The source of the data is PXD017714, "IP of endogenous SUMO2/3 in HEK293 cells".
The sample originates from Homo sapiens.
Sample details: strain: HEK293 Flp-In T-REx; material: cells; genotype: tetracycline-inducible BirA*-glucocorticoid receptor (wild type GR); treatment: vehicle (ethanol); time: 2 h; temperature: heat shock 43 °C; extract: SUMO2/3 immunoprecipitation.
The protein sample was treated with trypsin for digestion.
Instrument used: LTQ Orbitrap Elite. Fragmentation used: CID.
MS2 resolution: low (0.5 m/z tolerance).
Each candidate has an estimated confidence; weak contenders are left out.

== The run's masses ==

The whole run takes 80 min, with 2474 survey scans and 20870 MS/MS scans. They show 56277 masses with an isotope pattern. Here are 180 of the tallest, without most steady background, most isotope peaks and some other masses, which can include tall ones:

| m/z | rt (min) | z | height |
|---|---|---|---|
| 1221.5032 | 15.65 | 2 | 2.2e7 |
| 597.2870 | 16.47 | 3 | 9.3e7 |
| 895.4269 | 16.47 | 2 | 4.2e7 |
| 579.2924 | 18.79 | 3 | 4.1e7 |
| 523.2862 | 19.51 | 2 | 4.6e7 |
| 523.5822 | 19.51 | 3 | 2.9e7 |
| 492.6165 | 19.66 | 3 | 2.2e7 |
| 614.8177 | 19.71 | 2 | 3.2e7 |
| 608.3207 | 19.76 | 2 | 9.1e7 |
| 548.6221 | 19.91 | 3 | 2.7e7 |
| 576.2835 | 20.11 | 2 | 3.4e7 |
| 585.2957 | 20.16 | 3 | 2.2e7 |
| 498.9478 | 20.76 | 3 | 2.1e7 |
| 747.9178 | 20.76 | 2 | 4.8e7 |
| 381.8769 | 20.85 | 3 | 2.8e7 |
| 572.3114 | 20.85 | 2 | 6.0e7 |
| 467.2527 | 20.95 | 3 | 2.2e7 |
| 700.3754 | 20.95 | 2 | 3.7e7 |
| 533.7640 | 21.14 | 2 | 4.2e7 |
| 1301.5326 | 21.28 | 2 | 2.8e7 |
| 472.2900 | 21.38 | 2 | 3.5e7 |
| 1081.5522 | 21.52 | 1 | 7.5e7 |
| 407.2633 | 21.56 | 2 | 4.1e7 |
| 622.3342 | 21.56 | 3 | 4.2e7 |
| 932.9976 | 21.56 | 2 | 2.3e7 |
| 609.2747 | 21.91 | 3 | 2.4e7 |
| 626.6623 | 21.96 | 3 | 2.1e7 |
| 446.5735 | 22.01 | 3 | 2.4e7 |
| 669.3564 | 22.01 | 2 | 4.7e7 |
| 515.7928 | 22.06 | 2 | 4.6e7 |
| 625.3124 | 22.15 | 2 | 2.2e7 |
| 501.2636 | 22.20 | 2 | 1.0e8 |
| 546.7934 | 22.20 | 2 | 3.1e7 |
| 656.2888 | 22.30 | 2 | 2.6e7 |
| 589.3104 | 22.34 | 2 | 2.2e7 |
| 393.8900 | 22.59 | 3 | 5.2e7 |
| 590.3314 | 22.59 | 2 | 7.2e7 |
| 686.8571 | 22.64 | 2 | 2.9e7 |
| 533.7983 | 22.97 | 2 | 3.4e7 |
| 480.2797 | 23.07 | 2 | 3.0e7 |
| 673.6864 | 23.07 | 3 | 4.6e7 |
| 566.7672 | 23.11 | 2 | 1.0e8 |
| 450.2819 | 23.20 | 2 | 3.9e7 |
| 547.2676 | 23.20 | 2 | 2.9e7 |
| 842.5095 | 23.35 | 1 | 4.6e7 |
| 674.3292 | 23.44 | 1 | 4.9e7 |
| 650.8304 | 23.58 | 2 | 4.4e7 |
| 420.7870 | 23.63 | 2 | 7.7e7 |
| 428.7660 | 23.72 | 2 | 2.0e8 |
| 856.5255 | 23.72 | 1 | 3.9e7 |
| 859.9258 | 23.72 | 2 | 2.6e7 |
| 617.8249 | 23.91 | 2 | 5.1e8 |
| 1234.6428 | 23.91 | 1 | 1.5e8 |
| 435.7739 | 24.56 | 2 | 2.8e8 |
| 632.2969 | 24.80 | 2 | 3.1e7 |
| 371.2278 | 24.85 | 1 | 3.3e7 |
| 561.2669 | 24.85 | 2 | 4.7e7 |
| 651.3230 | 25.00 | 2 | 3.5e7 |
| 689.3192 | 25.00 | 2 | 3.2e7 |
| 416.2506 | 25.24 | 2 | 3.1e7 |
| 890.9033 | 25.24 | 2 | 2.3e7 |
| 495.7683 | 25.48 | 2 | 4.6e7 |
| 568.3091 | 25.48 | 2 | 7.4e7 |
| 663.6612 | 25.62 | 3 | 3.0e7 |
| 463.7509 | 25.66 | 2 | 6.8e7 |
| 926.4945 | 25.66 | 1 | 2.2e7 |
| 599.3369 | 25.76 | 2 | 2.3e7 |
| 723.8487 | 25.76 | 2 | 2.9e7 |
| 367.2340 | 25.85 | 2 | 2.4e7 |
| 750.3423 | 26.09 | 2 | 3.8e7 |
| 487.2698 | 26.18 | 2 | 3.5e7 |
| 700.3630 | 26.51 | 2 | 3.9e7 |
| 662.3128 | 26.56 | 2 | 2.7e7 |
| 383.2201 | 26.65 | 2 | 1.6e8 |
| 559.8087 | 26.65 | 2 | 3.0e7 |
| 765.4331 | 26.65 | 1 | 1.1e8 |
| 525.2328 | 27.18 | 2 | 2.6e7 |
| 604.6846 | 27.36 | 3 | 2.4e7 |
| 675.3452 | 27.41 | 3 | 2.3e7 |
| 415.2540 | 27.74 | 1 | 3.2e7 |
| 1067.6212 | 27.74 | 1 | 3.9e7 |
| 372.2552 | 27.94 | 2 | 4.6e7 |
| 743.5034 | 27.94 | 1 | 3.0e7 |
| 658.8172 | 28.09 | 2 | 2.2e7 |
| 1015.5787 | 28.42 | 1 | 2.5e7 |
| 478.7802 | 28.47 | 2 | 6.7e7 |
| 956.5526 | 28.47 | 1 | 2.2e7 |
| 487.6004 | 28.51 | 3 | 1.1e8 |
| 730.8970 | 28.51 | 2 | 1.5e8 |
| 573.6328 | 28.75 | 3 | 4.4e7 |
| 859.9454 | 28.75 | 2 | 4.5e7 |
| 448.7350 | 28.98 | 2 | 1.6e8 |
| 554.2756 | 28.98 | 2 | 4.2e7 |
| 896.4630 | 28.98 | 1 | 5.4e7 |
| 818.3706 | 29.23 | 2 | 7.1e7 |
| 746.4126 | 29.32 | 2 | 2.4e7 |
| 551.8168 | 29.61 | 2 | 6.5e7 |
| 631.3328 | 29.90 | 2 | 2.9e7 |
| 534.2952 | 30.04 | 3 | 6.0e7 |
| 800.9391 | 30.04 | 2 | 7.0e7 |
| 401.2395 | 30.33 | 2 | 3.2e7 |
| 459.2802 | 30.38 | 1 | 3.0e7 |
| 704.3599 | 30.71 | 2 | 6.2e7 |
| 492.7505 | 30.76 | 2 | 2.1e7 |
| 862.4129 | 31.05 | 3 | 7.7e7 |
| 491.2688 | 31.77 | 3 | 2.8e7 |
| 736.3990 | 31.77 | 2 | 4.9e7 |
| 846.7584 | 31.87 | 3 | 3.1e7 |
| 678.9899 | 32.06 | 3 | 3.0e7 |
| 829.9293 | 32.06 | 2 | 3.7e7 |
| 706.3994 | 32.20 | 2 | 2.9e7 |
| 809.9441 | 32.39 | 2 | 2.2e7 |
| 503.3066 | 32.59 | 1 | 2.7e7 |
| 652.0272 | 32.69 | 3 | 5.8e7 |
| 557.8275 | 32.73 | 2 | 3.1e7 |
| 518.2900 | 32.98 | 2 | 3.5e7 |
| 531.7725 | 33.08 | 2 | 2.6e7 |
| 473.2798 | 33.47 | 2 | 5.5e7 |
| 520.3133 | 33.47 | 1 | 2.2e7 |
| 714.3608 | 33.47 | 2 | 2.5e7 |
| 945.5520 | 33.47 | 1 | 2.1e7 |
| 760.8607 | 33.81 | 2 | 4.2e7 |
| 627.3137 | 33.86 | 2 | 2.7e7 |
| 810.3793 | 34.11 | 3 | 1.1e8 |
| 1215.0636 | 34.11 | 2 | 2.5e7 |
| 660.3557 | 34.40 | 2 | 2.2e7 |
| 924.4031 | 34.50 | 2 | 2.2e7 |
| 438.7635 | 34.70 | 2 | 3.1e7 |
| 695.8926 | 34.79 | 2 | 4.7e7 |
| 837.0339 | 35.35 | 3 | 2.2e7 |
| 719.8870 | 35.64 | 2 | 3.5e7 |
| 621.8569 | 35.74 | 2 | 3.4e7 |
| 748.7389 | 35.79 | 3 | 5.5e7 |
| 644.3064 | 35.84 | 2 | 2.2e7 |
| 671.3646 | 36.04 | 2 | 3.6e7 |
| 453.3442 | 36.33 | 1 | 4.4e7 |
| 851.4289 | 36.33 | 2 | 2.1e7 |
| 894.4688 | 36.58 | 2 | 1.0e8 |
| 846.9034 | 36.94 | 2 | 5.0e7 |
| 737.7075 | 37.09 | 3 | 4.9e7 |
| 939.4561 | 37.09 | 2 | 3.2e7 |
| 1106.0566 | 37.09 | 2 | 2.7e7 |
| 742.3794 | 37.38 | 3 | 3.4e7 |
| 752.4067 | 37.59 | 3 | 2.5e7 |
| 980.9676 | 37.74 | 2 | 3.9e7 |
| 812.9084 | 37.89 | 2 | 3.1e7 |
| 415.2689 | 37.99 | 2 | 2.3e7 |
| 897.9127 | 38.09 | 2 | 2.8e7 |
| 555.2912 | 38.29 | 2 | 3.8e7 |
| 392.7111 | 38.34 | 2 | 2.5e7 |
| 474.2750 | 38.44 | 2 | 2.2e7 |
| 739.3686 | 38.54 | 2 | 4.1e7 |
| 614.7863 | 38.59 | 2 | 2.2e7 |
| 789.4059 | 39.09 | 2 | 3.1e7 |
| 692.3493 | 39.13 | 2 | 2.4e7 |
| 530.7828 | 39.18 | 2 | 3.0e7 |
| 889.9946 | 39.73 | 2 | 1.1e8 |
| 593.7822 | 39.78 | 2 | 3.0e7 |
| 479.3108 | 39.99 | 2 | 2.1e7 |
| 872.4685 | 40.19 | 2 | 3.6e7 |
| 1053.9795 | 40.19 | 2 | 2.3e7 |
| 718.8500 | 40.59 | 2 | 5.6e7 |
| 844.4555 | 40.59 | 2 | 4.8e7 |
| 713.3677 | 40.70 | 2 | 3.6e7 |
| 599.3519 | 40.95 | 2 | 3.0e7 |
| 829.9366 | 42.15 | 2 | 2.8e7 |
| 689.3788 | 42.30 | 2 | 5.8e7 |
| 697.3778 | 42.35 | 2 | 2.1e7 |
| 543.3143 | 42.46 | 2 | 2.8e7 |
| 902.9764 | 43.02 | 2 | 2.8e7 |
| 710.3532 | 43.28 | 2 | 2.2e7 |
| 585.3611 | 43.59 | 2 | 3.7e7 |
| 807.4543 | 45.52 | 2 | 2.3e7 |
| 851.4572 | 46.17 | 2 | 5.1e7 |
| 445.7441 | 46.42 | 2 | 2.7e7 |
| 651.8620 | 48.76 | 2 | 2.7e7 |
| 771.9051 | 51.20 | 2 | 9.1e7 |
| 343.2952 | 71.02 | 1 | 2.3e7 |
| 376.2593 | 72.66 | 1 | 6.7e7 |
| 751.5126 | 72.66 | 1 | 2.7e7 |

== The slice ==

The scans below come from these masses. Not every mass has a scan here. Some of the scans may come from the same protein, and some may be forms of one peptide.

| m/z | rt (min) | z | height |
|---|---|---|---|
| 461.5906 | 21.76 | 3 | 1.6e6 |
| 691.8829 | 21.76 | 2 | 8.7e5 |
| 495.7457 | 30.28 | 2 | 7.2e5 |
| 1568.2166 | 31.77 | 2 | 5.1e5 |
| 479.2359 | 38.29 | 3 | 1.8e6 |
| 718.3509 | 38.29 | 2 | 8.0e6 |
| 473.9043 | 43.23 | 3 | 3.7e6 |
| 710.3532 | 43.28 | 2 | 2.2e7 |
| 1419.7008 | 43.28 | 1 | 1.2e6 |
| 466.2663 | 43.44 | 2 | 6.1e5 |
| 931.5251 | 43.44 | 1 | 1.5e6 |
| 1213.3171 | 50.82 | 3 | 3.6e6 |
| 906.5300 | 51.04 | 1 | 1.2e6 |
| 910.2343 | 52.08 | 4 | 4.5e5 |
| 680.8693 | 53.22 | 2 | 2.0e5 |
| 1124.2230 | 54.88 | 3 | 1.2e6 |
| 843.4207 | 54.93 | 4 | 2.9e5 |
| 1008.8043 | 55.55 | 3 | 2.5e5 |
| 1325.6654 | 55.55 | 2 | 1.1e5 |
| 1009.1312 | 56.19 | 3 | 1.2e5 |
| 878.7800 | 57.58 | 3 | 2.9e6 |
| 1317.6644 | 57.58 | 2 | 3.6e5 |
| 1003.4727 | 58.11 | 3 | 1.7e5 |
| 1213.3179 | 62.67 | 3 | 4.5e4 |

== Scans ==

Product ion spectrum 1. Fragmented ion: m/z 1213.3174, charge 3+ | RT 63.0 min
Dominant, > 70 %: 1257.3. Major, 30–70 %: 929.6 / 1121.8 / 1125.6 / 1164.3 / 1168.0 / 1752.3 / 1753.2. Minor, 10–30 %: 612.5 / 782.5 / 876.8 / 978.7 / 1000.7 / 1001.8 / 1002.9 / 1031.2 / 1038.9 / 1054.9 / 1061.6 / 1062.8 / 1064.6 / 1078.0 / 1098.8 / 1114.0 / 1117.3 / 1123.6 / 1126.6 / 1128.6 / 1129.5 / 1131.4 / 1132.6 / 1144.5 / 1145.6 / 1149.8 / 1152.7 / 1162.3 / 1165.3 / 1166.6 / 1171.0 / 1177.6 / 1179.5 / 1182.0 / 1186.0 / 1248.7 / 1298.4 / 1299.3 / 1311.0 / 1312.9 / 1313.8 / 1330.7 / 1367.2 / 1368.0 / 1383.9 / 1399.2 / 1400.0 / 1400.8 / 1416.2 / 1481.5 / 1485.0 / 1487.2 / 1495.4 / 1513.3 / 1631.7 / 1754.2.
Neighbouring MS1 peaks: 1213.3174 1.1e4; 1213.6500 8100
Candidates: {"VIGTLEEVHM(ox)PQN(deam)GINHPGITALAQAFAVNPLLR": "65%", "VIGTLEEVHM(ox)PQNGIN(deam)HPGITALAQAFAVNPLLR": "10%", "VIGTLEEVHM(ox)PQ(deam)NGINHPGITALAQAFAVNPLLR": "5%"}
Source protein: Ran GTPase-activating protein 1 (RANGAP1, P46060)
Explained peaks for the leading candidate:
1257.3,y24++
1753.2,y17+ 13C
1752.3,y17+
929.6,y8+
1125.6,b10+
1485.0,y14+
1399.2,y26++
1000.7,y9+
1513.3,y28++
1330.7,y25++
1126.6,b10+ 13C
1312.9,y12+
1313.8,y12+ 13C
612.5,y5+
876.8,y17++
978.7,b9+
782.5,y7+
1383.9,y13+

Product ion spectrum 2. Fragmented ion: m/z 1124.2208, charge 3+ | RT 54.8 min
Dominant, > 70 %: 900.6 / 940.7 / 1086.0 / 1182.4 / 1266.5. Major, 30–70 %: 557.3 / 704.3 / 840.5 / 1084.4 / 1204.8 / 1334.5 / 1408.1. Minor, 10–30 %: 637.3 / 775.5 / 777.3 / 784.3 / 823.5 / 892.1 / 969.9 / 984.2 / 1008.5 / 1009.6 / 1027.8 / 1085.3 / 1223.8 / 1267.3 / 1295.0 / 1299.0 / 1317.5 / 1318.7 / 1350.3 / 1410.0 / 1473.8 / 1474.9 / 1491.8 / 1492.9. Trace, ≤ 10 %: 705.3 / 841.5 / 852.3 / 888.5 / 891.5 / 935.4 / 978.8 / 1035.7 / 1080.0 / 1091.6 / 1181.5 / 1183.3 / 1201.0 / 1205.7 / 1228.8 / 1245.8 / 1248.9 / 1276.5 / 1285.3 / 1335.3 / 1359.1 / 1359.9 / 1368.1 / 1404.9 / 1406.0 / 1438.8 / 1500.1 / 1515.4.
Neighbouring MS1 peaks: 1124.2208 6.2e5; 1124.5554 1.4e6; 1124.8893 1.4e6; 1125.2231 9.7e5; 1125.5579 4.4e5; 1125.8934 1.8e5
Candidates: no reliable match

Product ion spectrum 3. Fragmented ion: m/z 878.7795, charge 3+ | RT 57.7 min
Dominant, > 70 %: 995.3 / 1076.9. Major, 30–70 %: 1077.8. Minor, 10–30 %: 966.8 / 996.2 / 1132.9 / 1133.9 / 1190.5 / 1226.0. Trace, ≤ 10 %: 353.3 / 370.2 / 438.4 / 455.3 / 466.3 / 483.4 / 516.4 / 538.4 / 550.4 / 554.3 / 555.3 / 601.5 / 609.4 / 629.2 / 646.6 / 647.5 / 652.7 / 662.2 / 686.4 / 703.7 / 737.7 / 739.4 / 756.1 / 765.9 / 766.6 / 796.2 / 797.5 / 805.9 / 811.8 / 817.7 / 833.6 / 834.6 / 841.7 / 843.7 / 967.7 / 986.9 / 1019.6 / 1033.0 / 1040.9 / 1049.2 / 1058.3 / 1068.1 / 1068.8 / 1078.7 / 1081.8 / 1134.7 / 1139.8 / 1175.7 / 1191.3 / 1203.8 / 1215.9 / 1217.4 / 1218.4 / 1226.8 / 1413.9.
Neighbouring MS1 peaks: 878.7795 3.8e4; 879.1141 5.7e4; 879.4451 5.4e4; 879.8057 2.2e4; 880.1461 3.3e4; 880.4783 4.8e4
Candidates: {"AIANLYGPLMALNHMVQQDYFPK": "90%"}
Source protein: Ran GTPase-activating protein 1 (RANGAP1, P46060)
Explained peaks:
1076.9,y18++
995.3,y17++
966.8,y16++
1226.0,y21++
1190.5,y20++
1132.9,y19++
483.4,b5+
629.2,b6-NH3+
817.7,y21+++
466.3,b5-NH3+
1040.9,b19++
796.2,y13++
805.9,b15++
554.3,y4+

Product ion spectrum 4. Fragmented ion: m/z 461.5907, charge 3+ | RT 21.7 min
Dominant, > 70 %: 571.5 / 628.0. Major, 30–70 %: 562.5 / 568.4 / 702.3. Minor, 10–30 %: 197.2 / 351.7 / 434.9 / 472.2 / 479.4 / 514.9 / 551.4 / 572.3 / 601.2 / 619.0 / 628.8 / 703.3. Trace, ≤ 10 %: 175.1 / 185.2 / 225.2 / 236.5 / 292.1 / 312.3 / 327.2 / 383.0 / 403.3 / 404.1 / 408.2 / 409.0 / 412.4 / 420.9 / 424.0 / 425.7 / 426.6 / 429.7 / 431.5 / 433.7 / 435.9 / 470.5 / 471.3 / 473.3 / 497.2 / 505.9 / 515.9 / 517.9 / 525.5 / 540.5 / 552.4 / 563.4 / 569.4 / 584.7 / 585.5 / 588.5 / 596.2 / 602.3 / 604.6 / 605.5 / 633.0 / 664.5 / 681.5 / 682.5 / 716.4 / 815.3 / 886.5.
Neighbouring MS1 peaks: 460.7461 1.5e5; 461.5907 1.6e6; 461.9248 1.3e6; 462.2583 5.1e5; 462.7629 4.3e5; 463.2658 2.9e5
Candidates: {"KILAAALTEC(cam)HR": "99%"}
Source protein: Ran GTPase-activating protein 1 (RANGAP1, P46060)
Explained peaks:
571.5,y10++
628.0,y11++
702.3,y5+
562.5,y10-H2O++
568.4,b6+
514.9,y9++
601.2,y4+
351.7,y5++
472.2,y3+
434.9,y7-H2O++
479.4,y8++
551.4,b6-NH3+
619.0,y11-H2O++
703.3,y5+ 13C
497.2,b5+
681.5,b7+
408.2,y6++
602.3,y4+ 13C
473.3,y3+ 13C
815.3,y6+
225.2,b2-NH3+
569.4,b6+ 13C
312.3,y2+
552.4,b6-NH3+ 13C
175.1,y1+
682.5,b7+ 13C
886.5,y7+

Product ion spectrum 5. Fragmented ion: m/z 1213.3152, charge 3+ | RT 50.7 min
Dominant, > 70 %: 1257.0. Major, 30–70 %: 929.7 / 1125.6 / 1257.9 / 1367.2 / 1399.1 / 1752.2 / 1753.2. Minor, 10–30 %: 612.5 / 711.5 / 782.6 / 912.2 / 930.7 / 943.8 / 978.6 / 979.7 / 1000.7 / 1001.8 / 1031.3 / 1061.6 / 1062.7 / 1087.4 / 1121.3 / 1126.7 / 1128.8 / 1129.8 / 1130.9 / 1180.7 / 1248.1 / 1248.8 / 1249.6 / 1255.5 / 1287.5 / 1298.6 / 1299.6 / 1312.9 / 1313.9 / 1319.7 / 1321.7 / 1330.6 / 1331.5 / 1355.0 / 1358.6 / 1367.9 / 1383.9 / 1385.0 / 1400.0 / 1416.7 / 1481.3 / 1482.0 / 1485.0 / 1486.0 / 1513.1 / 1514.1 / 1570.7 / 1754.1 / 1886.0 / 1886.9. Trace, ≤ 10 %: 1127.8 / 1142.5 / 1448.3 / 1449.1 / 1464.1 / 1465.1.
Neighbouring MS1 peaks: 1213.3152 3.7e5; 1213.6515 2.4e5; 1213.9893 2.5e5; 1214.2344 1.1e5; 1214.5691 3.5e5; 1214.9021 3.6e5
Candidates: {"VIGTLEEVHM(ox)PQN(deam)GINHPGITALAQAFAVNPLLR": "85%", "VIGTLEEVHM(ox)PQ(deam)NGINHPGITALAQAFAVNPLLR": "5%", "VIGTLEEVHM(ox)PQNGIN(deam)HPGITALAQAFAVNPLLR": "5%"}
Source protein: Ran GTPase-activating protein 1 (RANGAP1, P46060)
Explained peaks for the leading candidate:
1257.0,y24++
1752.2,y17+
1753.2,y17+ 13C
1125.6,b10+
1399.1,y26++
929.7,y8+
1000.7,y9+
1128.8,y10+
1485.0,y14+
978.6,b9+
1312.9,y12+
1087.4,y21++
1313.9,y12+ 13C
782.6,y7+
1001.8,y9+ 13C
1126.7,b10+ 13C
1383.9,y13+
1486.0,y14+ 13C
1129.8,y10+ 13C
1180.7,y33+++
930.7,y8+ 13C
1385.0,y13+ 13C
612.5,y5+
711.5,y6+
979.7,b9+ 13C
1319.7,b25++

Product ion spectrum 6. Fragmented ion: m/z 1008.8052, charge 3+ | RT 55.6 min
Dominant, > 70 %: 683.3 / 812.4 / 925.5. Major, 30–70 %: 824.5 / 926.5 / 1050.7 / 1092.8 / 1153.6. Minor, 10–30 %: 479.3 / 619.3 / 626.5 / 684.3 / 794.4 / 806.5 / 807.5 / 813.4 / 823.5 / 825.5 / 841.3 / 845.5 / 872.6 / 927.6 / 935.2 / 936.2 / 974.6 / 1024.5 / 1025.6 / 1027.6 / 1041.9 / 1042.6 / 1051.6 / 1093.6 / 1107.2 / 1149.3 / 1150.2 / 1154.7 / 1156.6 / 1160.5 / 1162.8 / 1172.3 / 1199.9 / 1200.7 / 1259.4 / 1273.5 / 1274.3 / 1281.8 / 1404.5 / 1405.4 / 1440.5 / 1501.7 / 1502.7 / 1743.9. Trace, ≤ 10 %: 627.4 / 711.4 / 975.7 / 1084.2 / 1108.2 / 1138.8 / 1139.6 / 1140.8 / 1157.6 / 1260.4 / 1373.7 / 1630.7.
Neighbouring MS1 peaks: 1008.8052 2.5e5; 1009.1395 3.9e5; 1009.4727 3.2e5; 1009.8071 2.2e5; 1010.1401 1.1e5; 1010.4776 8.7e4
Candidates: {"LDLNGNTLGEEGC(cam)EQLQEVLEGFNM(ox)AK": "99%"}
Source protein: Ran GTPase-activating protein 1 (RANGAP1, P46060)
Explained peaks:
683.3,y6+
925.5,y8+
812.4,y7+
1092.8,y19++
1050.7,b19++
926.5,y8+ 13C
824.5,b8-NH3+
1153.6,y10+
684.3,y6+ 13C
813.4,y7+ 13C
1107.2,b20++
1024.5,y9+
841.3,b8+
1404.5,b25++
479.3,y4+
1156.6,b11+
935.2,y16++
626.5,y5+
1149.3,y20++
1154.7,y10+ 13C
872.6,b16++
1162.8,b21-H2O++
825.5,b8-NH3+ 13C
823.5,b8-H2O+
1025.6,y9+ 13C
1027.6,b10+
1502.7,b14+
1199.9,y21++ or b22++
1281.8,y11+
794.4,y7-H2O+
1743.9,b16+
1157.6,b11+ 13C
711.4,b7-NH3+
1139.6,b11-NH3+
1373.7,b13+
1630.7,b15+

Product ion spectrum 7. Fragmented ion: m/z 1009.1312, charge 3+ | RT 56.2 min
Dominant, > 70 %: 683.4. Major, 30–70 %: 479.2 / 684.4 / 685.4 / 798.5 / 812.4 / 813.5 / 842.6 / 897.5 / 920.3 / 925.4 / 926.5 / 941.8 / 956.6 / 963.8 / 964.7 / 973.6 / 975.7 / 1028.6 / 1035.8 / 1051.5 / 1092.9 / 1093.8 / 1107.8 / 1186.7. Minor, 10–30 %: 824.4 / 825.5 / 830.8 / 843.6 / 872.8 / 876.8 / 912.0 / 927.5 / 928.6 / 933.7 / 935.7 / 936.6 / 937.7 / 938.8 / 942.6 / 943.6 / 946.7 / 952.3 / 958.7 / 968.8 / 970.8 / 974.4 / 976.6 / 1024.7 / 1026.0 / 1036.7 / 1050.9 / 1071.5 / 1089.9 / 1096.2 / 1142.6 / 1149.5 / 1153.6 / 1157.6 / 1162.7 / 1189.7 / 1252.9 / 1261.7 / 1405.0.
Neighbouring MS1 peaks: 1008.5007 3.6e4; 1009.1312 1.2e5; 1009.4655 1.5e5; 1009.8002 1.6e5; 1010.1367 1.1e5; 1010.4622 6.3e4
Compared with scan 6, the neutral mass is about 0.98 Da heavier. Shared peaks include that scan's y4+, y6+, y7+, y8+, y9+, y10+, y19++ and y20++.
Candidates: {"LDLN(deam)GNTLGEEGC(cam)EQLQEVLEGFNM(ox)AK": "55%", "LDLNGN(deam)TLGEEGC(cam)EQLQEVLEGFNM(ox)AK": "10%", "LDLNGNTLGEEGC(cam)EQ(deam)LQEVLEGFNM(ox)AK": "5%"}
Source protein: Ran GTPase-activating protein 1 (RANGAP1, P46060), if the peptide is right
Explained peaks for the leading candidate:
683.4,y6+
925.4,y8+
812.4,y7+
1092.9,y19++
926.5,y8+ 13C
1107.8,b20++
684.4,y6+ 13C
813.5,y7+ 13C
842.6,b8+
1028.6,b10+
479.2,y4+
1157.6,b11+
824.4,b8-H2O+
1153.6,y10+
1050.9,b19++
872.8,b16++
1024.7,y9+
843.6,b8+ 13C
1405.0,b25++
1149.5,y20++

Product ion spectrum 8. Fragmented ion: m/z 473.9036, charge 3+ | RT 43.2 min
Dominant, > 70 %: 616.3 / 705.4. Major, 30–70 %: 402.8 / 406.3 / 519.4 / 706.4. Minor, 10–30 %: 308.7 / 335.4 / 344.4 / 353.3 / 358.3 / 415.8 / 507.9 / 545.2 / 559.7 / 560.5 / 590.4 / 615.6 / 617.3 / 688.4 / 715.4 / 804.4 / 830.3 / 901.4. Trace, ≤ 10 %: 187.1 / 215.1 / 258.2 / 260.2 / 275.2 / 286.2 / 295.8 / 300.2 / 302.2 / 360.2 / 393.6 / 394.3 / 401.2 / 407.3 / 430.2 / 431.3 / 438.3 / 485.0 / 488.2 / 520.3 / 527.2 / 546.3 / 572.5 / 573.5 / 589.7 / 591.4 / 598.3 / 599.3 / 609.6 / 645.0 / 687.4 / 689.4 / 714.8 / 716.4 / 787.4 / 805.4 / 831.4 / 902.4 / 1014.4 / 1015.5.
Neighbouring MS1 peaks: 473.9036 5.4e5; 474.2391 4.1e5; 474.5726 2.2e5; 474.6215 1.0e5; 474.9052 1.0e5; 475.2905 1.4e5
Candidates: {"MAVQDAVDALMQK": "99%"}
Source protein: Ran GTPase-activating protein 1 (RANGAP1, P46060)
Explained peaks:
705.4,y6+
616.3,b6+
406.3,y3+
519.4,y4+
706.4,y6+ 13C
402.8,y7++
358.3,b7++
353.3,y6++
545.2,b5+
617.3,b6+ 13C
590.4,y5+
507.9,b10++
804.4,y7+
901.4,b9+
715.4,b7+
830.3,b8+
308.7,b6++
559.7,y10++
415.8,b8++
344.4,y6-H2O++
688.4,y6-NH3+
573.5,b11++
520.3,y4+ 13C
430.2,b4+
407.3,y3+ 13C
609.6,y11++
598.3,b6-H2O+
831.4,b8+ 13C
591.4,y5+ 13C
716.4,b7+ 13C
902.4,b9+ 13C
1014.4,b10+
275.2,y2+
805.4,y7+ 13C
546.3,b5+ 13C
645.0,y12++
260.2,y4++
689.4,y6-NH3+ 13C
258.2,y2-NH3+
1015.5,b10+ 13C
787.4,y7-NH3+
431.3,b4+ 13C
438.3,y8++
302.2,b3+

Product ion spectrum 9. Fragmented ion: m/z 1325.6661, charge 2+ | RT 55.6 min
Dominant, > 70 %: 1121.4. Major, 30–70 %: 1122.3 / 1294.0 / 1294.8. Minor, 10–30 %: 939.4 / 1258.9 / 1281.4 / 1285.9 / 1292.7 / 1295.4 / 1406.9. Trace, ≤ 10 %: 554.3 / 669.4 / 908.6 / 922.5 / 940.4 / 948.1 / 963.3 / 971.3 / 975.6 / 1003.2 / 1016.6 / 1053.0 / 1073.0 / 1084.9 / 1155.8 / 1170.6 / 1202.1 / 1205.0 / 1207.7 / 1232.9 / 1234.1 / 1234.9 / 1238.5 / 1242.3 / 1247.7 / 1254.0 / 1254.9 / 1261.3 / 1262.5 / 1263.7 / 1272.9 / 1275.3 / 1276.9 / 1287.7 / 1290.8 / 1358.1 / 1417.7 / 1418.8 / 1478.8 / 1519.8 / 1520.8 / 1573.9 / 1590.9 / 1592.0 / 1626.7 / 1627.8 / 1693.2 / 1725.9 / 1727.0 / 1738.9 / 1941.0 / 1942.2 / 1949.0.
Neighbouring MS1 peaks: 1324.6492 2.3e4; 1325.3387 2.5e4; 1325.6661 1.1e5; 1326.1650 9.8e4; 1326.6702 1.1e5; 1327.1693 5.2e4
Compared with scan 3, this peptide measures about 16.00 Da heavier. Recurring here: scan 3's y4+. Moved by the same mass, divided by the ion's charge: scan 3's y17++ to 1003.2, y18++ to 1084.9.
Candidates: {"AIANLYGPLM(ox)ALNHMVQQDYFPK": "99%"}
Source protein: Ran GTPase-activating protein 1 (RANGAP1, P46060)
Explained peaks:
1281.4,y22-H2O++
1292.7,y10+
1406.9,y11+
1003.2,y17++
1590.9,y13+
1592.0,y13+ 13C
669.4,y5+
554.3,y4+
1155.8,y9+
1727.0,b16+ 13C
1725.9,b16+
1084.9,y18++
1573.9,y13-NH3+
1478.8,b14-NH3+
908.6,y7-NH3+
1519.8,y12+

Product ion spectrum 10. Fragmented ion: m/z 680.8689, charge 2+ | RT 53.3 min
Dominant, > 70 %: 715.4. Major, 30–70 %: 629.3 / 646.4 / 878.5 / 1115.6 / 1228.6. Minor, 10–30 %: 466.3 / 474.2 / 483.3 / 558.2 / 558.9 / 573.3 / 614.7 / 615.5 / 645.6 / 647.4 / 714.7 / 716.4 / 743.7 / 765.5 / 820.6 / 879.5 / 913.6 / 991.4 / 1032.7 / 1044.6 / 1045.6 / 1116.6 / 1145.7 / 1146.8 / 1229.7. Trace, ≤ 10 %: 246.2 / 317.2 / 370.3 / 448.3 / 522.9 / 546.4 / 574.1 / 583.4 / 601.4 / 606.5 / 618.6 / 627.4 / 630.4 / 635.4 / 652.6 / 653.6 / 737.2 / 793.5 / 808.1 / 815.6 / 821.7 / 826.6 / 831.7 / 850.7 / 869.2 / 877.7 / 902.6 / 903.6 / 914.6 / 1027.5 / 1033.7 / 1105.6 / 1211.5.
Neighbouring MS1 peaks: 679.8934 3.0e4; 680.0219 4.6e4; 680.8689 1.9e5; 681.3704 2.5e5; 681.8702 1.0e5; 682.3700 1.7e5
Candidates: {"AIANLYGPLMALN": "98%"}
Source protein: Ran GTPase-activating protein 1 (RANGAP1, P46060)
Explained peaks:
715.4,y7+
646.4,b6+
629.3,b6-NH3+
878.5,y8+
1115.6,b11+
1228.6,b12+
716.4,y7+ 13C
1044.6,b10+
1116.6,b11+ 13C
1229.7,b12+ 13C
483.3,b5+
879.5,y8+ 13C
647.4,b6+ 13C
1045.6,b10+ 13C
466.3,b5-NH3+
913.6,b9+
1027.5,b10-NH3+
630.4,b6-NH3+ 13C
317.2,y3+
246.2,y2+
370.3,b4+
448.3,y4+
1105.6,y10+
914.6,b9+ 13C

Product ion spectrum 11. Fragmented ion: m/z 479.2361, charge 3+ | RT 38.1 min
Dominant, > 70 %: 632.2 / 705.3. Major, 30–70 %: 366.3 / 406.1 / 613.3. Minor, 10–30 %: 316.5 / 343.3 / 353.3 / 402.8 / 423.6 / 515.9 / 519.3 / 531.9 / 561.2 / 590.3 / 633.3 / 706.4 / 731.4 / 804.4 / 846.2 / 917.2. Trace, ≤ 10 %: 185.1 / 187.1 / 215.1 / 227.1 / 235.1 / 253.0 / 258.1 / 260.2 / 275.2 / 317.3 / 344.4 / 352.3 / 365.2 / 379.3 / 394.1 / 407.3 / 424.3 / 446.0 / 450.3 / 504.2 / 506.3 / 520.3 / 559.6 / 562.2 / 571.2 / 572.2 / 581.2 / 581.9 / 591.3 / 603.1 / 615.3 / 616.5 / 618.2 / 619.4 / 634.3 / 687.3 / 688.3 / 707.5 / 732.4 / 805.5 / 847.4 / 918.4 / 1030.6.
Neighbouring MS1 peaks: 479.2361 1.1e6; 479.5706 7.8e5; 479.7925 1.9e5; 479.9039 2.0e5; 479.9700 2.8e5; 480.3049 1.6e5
Compared with scan 8, this peptide measures about 16.00 Da heavier. Shared peaks include that scan's y2+, y3+, y4+, y5+, y6+, y6++, y7+ and y7++. Moved by the same mass, divided by the ion's charge: scan 8's b5+ to 561.2, b6+ to 632.2, b6++ to 316.5, b7+ to 731.4, b7++ to 366.3.
Candidates: {"M(ox)AVQDAVDALMQK": "99%"}
Source protein: Ran GTPase-activating protein 1 (RANGAP1, P46060)
Explained peaks:
705.3,y6+
632.2,b6+
366.3,b7++
406.1,y3+
402.8,y7++
519.3,y4+
561.2,b5+
633.3,b6+ 13C
515.9,b10++
706.4,y6+ 13C
590.3,y5+
353.3,y6++
316.5,b6++
804.4,y7+
917.2,b9+
731.4,b7+
846.2,b8+
423.6,b8++
581.2,b11++
688.3,y6-NH3+
520.3,y4+ 13C
562.2,b5+ 13C
407.3,y3+ 13C
847.4,b8+ 13C
918.4,b9+ 13C
275.2,y2+
805.5,y7+ 13C
591.3,y5+ 13C
687.3,y6-H2O+
1030.6,b10+
258.1,y2-NH3+

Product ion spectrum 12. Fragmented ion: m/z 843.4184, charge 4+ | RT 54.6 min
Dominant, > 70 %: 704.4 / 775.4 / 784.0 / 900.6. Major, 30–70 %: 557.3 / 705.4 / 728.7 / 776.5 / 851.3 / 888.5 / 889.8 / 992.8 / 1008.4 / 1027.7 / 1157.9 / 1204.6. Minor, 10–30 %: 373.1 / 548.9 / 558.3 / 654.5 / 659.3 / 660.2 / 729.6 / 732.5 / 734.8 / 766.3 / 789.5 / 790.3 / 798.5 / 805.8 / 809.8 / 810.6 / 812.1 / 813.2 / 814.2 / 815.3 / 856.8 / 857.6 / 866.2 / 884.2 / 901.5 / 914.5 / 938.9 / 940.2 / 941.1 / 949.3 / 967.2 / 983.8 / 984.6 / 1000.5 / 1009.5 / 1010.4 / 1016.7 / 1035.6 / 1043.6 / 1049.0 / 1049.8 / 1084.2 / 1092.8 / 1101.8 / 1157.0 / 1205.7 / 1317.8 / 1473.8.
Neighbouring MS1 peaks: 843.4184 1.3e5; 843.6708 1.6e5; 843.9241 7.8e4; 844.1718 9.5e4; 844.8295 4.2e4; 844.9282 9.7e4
Candidates: {"ILDPNTGEPAPVLSS(ph)PPPADVSTFLAFPSPEK": "75%", "ILDPNTGEPAPVLS(ph)SPPPADVSTFLAFPSPEK": "10%"}
Source protein: Ran GTPase-activating protein 1 (RANGAP1, P46060)
Explained peaks for the leading candidate:
704.4,y6+
900.6,y17++
775.4,y7+
557.3,y5+
1008.4,b10+
1027.7,y19++
1204.6,b12+
776.5,y7+ 13C
888.5,y8+
705.4,y6+ 13C
1317.8,b13+
373.1,y3+
1009.5,b10+ 13C
1473.8,b15-H3PO4+
558.3,y5+ 13C
1084.2,y20++
654.5,b6+
1035.6,y9+

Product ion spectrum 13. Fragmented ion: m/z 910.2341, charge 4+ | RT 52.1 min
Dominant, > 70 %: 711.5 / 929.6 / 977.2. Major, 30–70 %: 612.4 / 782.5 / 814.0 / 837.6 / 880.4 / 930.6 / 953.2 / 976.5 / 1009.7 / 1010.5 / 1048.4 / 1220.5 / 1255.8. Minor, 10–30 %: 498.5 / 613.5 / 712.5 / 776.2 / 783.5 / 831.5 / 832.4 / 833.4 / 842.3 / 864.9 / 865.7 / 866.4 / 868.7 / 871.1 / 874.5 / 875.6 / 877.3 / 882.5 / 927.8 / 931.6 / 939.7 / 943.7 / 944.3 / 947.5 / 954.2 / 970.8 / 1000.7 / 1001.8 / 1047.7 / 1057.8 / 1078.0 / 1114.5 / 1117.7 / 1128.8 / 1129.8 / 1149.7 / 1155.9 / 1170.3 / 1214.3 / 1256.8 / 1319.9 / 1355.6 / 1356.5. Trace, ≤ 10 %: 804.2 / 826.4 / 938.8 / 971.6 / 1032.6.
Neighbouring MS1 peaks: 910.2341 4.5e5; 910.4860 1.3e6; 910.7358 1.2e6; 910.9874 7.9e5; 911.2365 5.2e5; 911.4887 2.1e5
Same neutral mass as scan 5, in a different charge state. Shared peaks include that scan's b25++, y5+, y6+, y7+, y8+, y9+ and y10+.
Candidates: {"VIGTLEEVHM(ox)PQN(deam)GINHPGITALAQAFAVNPLLR": "50%", "VIGTLEEVHM(ox)PQNGIN(deam)HPGITALAQAFAVNPLLR": "5%", "VIGTLEEVHM(ox)PQ(deam)NGINHPGITALAQAFAVNPLLR": "5%"}
Source protein: Ran GTPase-activating protein 1 (RANGAP1, P46060), if the peptide is right
Explained peaks for the leading candidate:
711.5,y6+
929.6,y8+
953.2,b27+++
880.4,b25+++
782.5,y7+
612.4,y5+
1220.5,b23++
930.6,y8+ 13C
814.0,b23+++
837.6,b24+++
1255.8,b24++
1319.9,b25++
712.5,y6+ 13C
498.5,y4+
783.5,y7+ 13C
1000.7,y9+
1001.8,y9+ 13C
1128.8,y10+

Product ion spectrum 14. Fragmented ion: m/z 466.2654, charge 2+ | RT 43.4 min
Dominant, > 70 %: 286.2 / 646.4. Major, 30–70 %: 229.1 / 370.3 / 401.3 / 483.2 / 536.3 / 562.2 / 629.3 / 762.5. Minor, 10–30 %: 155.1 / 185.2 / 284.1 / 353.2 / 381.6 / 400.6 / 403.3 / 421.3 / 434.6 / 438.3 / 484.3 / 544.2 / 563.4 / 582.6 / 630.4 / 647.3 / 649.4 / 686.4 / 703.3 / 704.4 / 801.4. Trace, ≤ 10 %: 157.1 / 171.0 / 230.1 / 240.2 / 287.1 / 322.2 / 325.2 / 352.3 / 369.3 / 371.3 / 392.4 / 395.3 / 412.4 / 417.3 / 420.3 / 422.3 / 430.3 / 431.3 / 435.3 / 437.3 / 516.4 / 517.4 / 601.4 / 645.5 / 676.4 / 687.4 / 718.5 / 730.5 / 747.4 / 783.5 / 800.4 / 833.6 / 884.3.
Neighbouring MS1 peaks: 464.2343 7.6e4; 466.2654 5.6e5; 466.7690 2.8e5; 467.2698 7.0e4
Against scan 10, the neutral mass is about 429.21 Da lighter. Recurring here: that scan's b4+, b5+ and b6+. Moved by the same mass: that scan's y7+ to 286.2 (y3+ here), y10+ to 676.4 (y6+ here).
Candidates: {"AIANLYGPL": "99%"}
Source protein: Ran GTPase-activating protein 1 (RANGAP1, P46060)
Explained peaks:
286.2,y3+
646.4,b6+
229.1,y2+
629.3,b6-NH3+
483.2,b5+
562.2,y5+
370.3,b4+
686.4,b7-NH3+
647.3,b6+ 13C
353.2,b4-NH3+
703.3,b7+
563.4,y5+ 13C
484.3,b5+ 13C
630.4,b6-NH3+ 13C
185.2,b2+
747.4,y7+
687.4,b7-NH3+ 13C
371.3,b4+ 13C
676.4,y6+
783.5,b8-NH3+
157.1,a2+
800.4,b8+

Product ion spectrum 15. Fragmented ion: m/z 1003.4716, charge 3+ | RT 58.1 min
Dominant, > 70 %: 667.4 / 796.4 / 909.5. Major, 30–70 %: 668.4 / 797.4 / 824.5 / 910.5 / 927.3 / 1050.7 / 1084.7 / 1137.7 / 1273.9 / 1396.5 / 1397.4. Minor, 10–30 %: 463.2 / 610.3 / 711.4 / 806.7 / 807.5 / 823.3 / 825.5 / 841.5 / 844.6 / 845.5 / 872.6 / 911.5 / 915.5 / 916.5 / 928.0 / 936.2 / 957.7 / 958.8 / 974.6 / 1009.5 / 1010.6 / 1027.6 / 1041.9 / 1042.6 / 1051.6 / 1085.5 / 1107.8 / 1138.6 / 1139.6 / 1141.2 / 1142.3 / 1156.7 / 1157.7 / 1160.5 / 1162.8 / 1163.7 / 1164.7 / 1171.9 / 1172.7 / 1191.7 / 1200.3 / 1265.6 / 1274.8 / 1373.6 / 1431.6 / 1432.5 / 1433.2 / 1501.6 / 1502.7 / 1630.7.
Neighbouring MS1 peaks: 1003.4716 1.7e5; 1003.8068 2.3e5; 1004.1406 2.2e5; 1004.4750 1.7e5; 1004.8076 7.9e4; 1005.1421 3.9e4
Against scan 6, the neutral mass is about 16.00 Da lighter. The peaks in common include scan 6's b8+, b10+, b13+, b14+, b15+, b16++ and b19++. Moved by the same mass, divided by the ion's charge: scan 6's b25++ to 1396.5, y4+ to 463.2, y5+ to 610.3, y6+ to 667.4, y7+ to 796.4.
Candidates: {"LDLNGNTLGEEGC(cam)EQLQEVLEGFNMAK": "99%"}
Source protein: Ran GTPase-activating protein 1 (RANGAP1, P46060)
Explained peaks:
667.4,y6+
796.4,y7+
909.5,y8+
1050.7,b19++
1084.7,y19++
910.5,y8+ 13C
1396.5,b25++
797.4,y7+ 13C
1137.7,y10+
1273.9,b23++
824.5,b8-NH3+
668.4,y6+ 13C
927.3,y16++
1141.2,y20++
1265.6,y11+
463.2,y4+
872.6,b16++
1191.7,y21++
1162.8,b21-H2O++
1138.6,y10+ 13C
841.5,b8+
1200.3,b22++
1010.6,b10-NH3+
1027.6,b10+
610.3,y5+
1171.9,b21++
1009.5,b10-H2O+
1502.7,b14+
711.4,b7-NH3+
825.5,b8-NH3+ 13C
1431.6,b26++
1373.6,b13+
1630.7,b15+

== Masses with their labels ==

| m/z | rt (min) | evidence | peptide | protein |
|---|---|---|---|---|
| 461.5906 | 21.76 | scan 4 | KILAAALTEC(cam)HR | RANGAP1 |
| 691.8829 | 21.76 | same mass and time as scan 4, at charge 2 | KILAAALTEC(cam)HR | RANGAP1 |
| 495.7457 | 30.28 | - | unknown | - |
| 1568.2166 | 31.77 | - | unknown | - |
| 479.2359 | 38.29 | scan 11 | M(ox)AVQDAVDALMQK | RANGAP1 |
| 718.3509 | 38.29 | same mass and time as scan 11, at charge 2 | M(ox)AVQDAVDALMQK | RANGAP1 |
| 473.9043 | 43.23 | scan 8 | MAVQDAVDALMQK | RANGAP1 |
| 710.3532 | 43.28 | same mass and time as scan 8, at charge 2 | MAVQDAVDALMQK | RANGAP1 |
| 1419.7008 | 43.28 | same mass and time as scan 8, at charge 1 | MAVQDAVDALMQK | RANGAP1 |
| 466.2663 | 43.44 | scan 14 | AIANLYGPL | RANGAP1 |
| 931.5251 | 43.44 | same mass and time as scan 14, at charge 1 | AIANLYGPL | RANGAP1 |
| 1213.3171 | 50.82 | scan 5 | VIGTLEEVHM(ox)PQN(deam)GINHPGITALAQAFAVNPLLR (site uncertain) | RANGAP1 |
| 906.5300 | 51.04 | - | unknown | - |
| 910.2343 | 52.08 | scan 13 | VIGTLEEVHM(ox)PQN(deam)GINHPGITALAQAFAVNPLLR (uncertain) | RANGAP1, if the peptide is right |
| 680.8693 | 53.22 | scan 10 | AIANLYGPLMALN | RANGAP1 |
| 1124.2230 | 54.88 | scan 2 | unknown | - |
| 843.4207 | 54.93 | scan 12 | ILDPNTGEPAPVLSS(ph)PPPADVSTFLAFPSPEK (site uncertain) | RANGAP1 |
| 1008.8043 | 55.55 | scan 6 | LDLNGNTLGEEGC(cam)EQLQEVLEGFNM(ox)AK | RANGAP1 |
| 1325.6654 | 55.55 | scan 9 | AIANLYGPLM(ox)ALNHMVQQDYFPK | RANGAP1 |
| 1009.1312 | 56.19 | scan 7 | LDLN(deam)GNTLGEEGC(cam)EQLQEVLEGFNM(ox)AK (uncertain) | RANGAP1, if the peptide is right |
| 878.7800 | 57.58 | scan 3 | AIANLYGPLMALNHMVQQDYFPK | RANGAP1 |
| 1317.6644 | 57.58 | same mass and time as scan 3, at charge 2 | AIANLYGPLMALNHMVQQDYFPK | RANGAP1 |
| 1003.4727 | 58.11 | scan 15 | LDLNGNTLGEEGC(cam)EQLQEVLEGFNMAK | RANGAP1 |
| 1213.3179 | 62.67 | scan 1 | VIGTLEEVHM(ox)PQN(deam)GINHPGITALAQAFAVNPLLR (site uncertain) | RANGAP1 |

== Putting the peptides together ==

- Scans 1, 3, 4, 5, 6, 8, 9, 10, 11, 12, 14 and 15: 8 peptides of Ran GTPase-activating protein 1 (RANGAP1, P46060). These scans cover residues 160-171, 206-239, 326-352, 414-445, 488-500 and 531-553 of its 587 residues. Scans 7 and 13 may belong here too.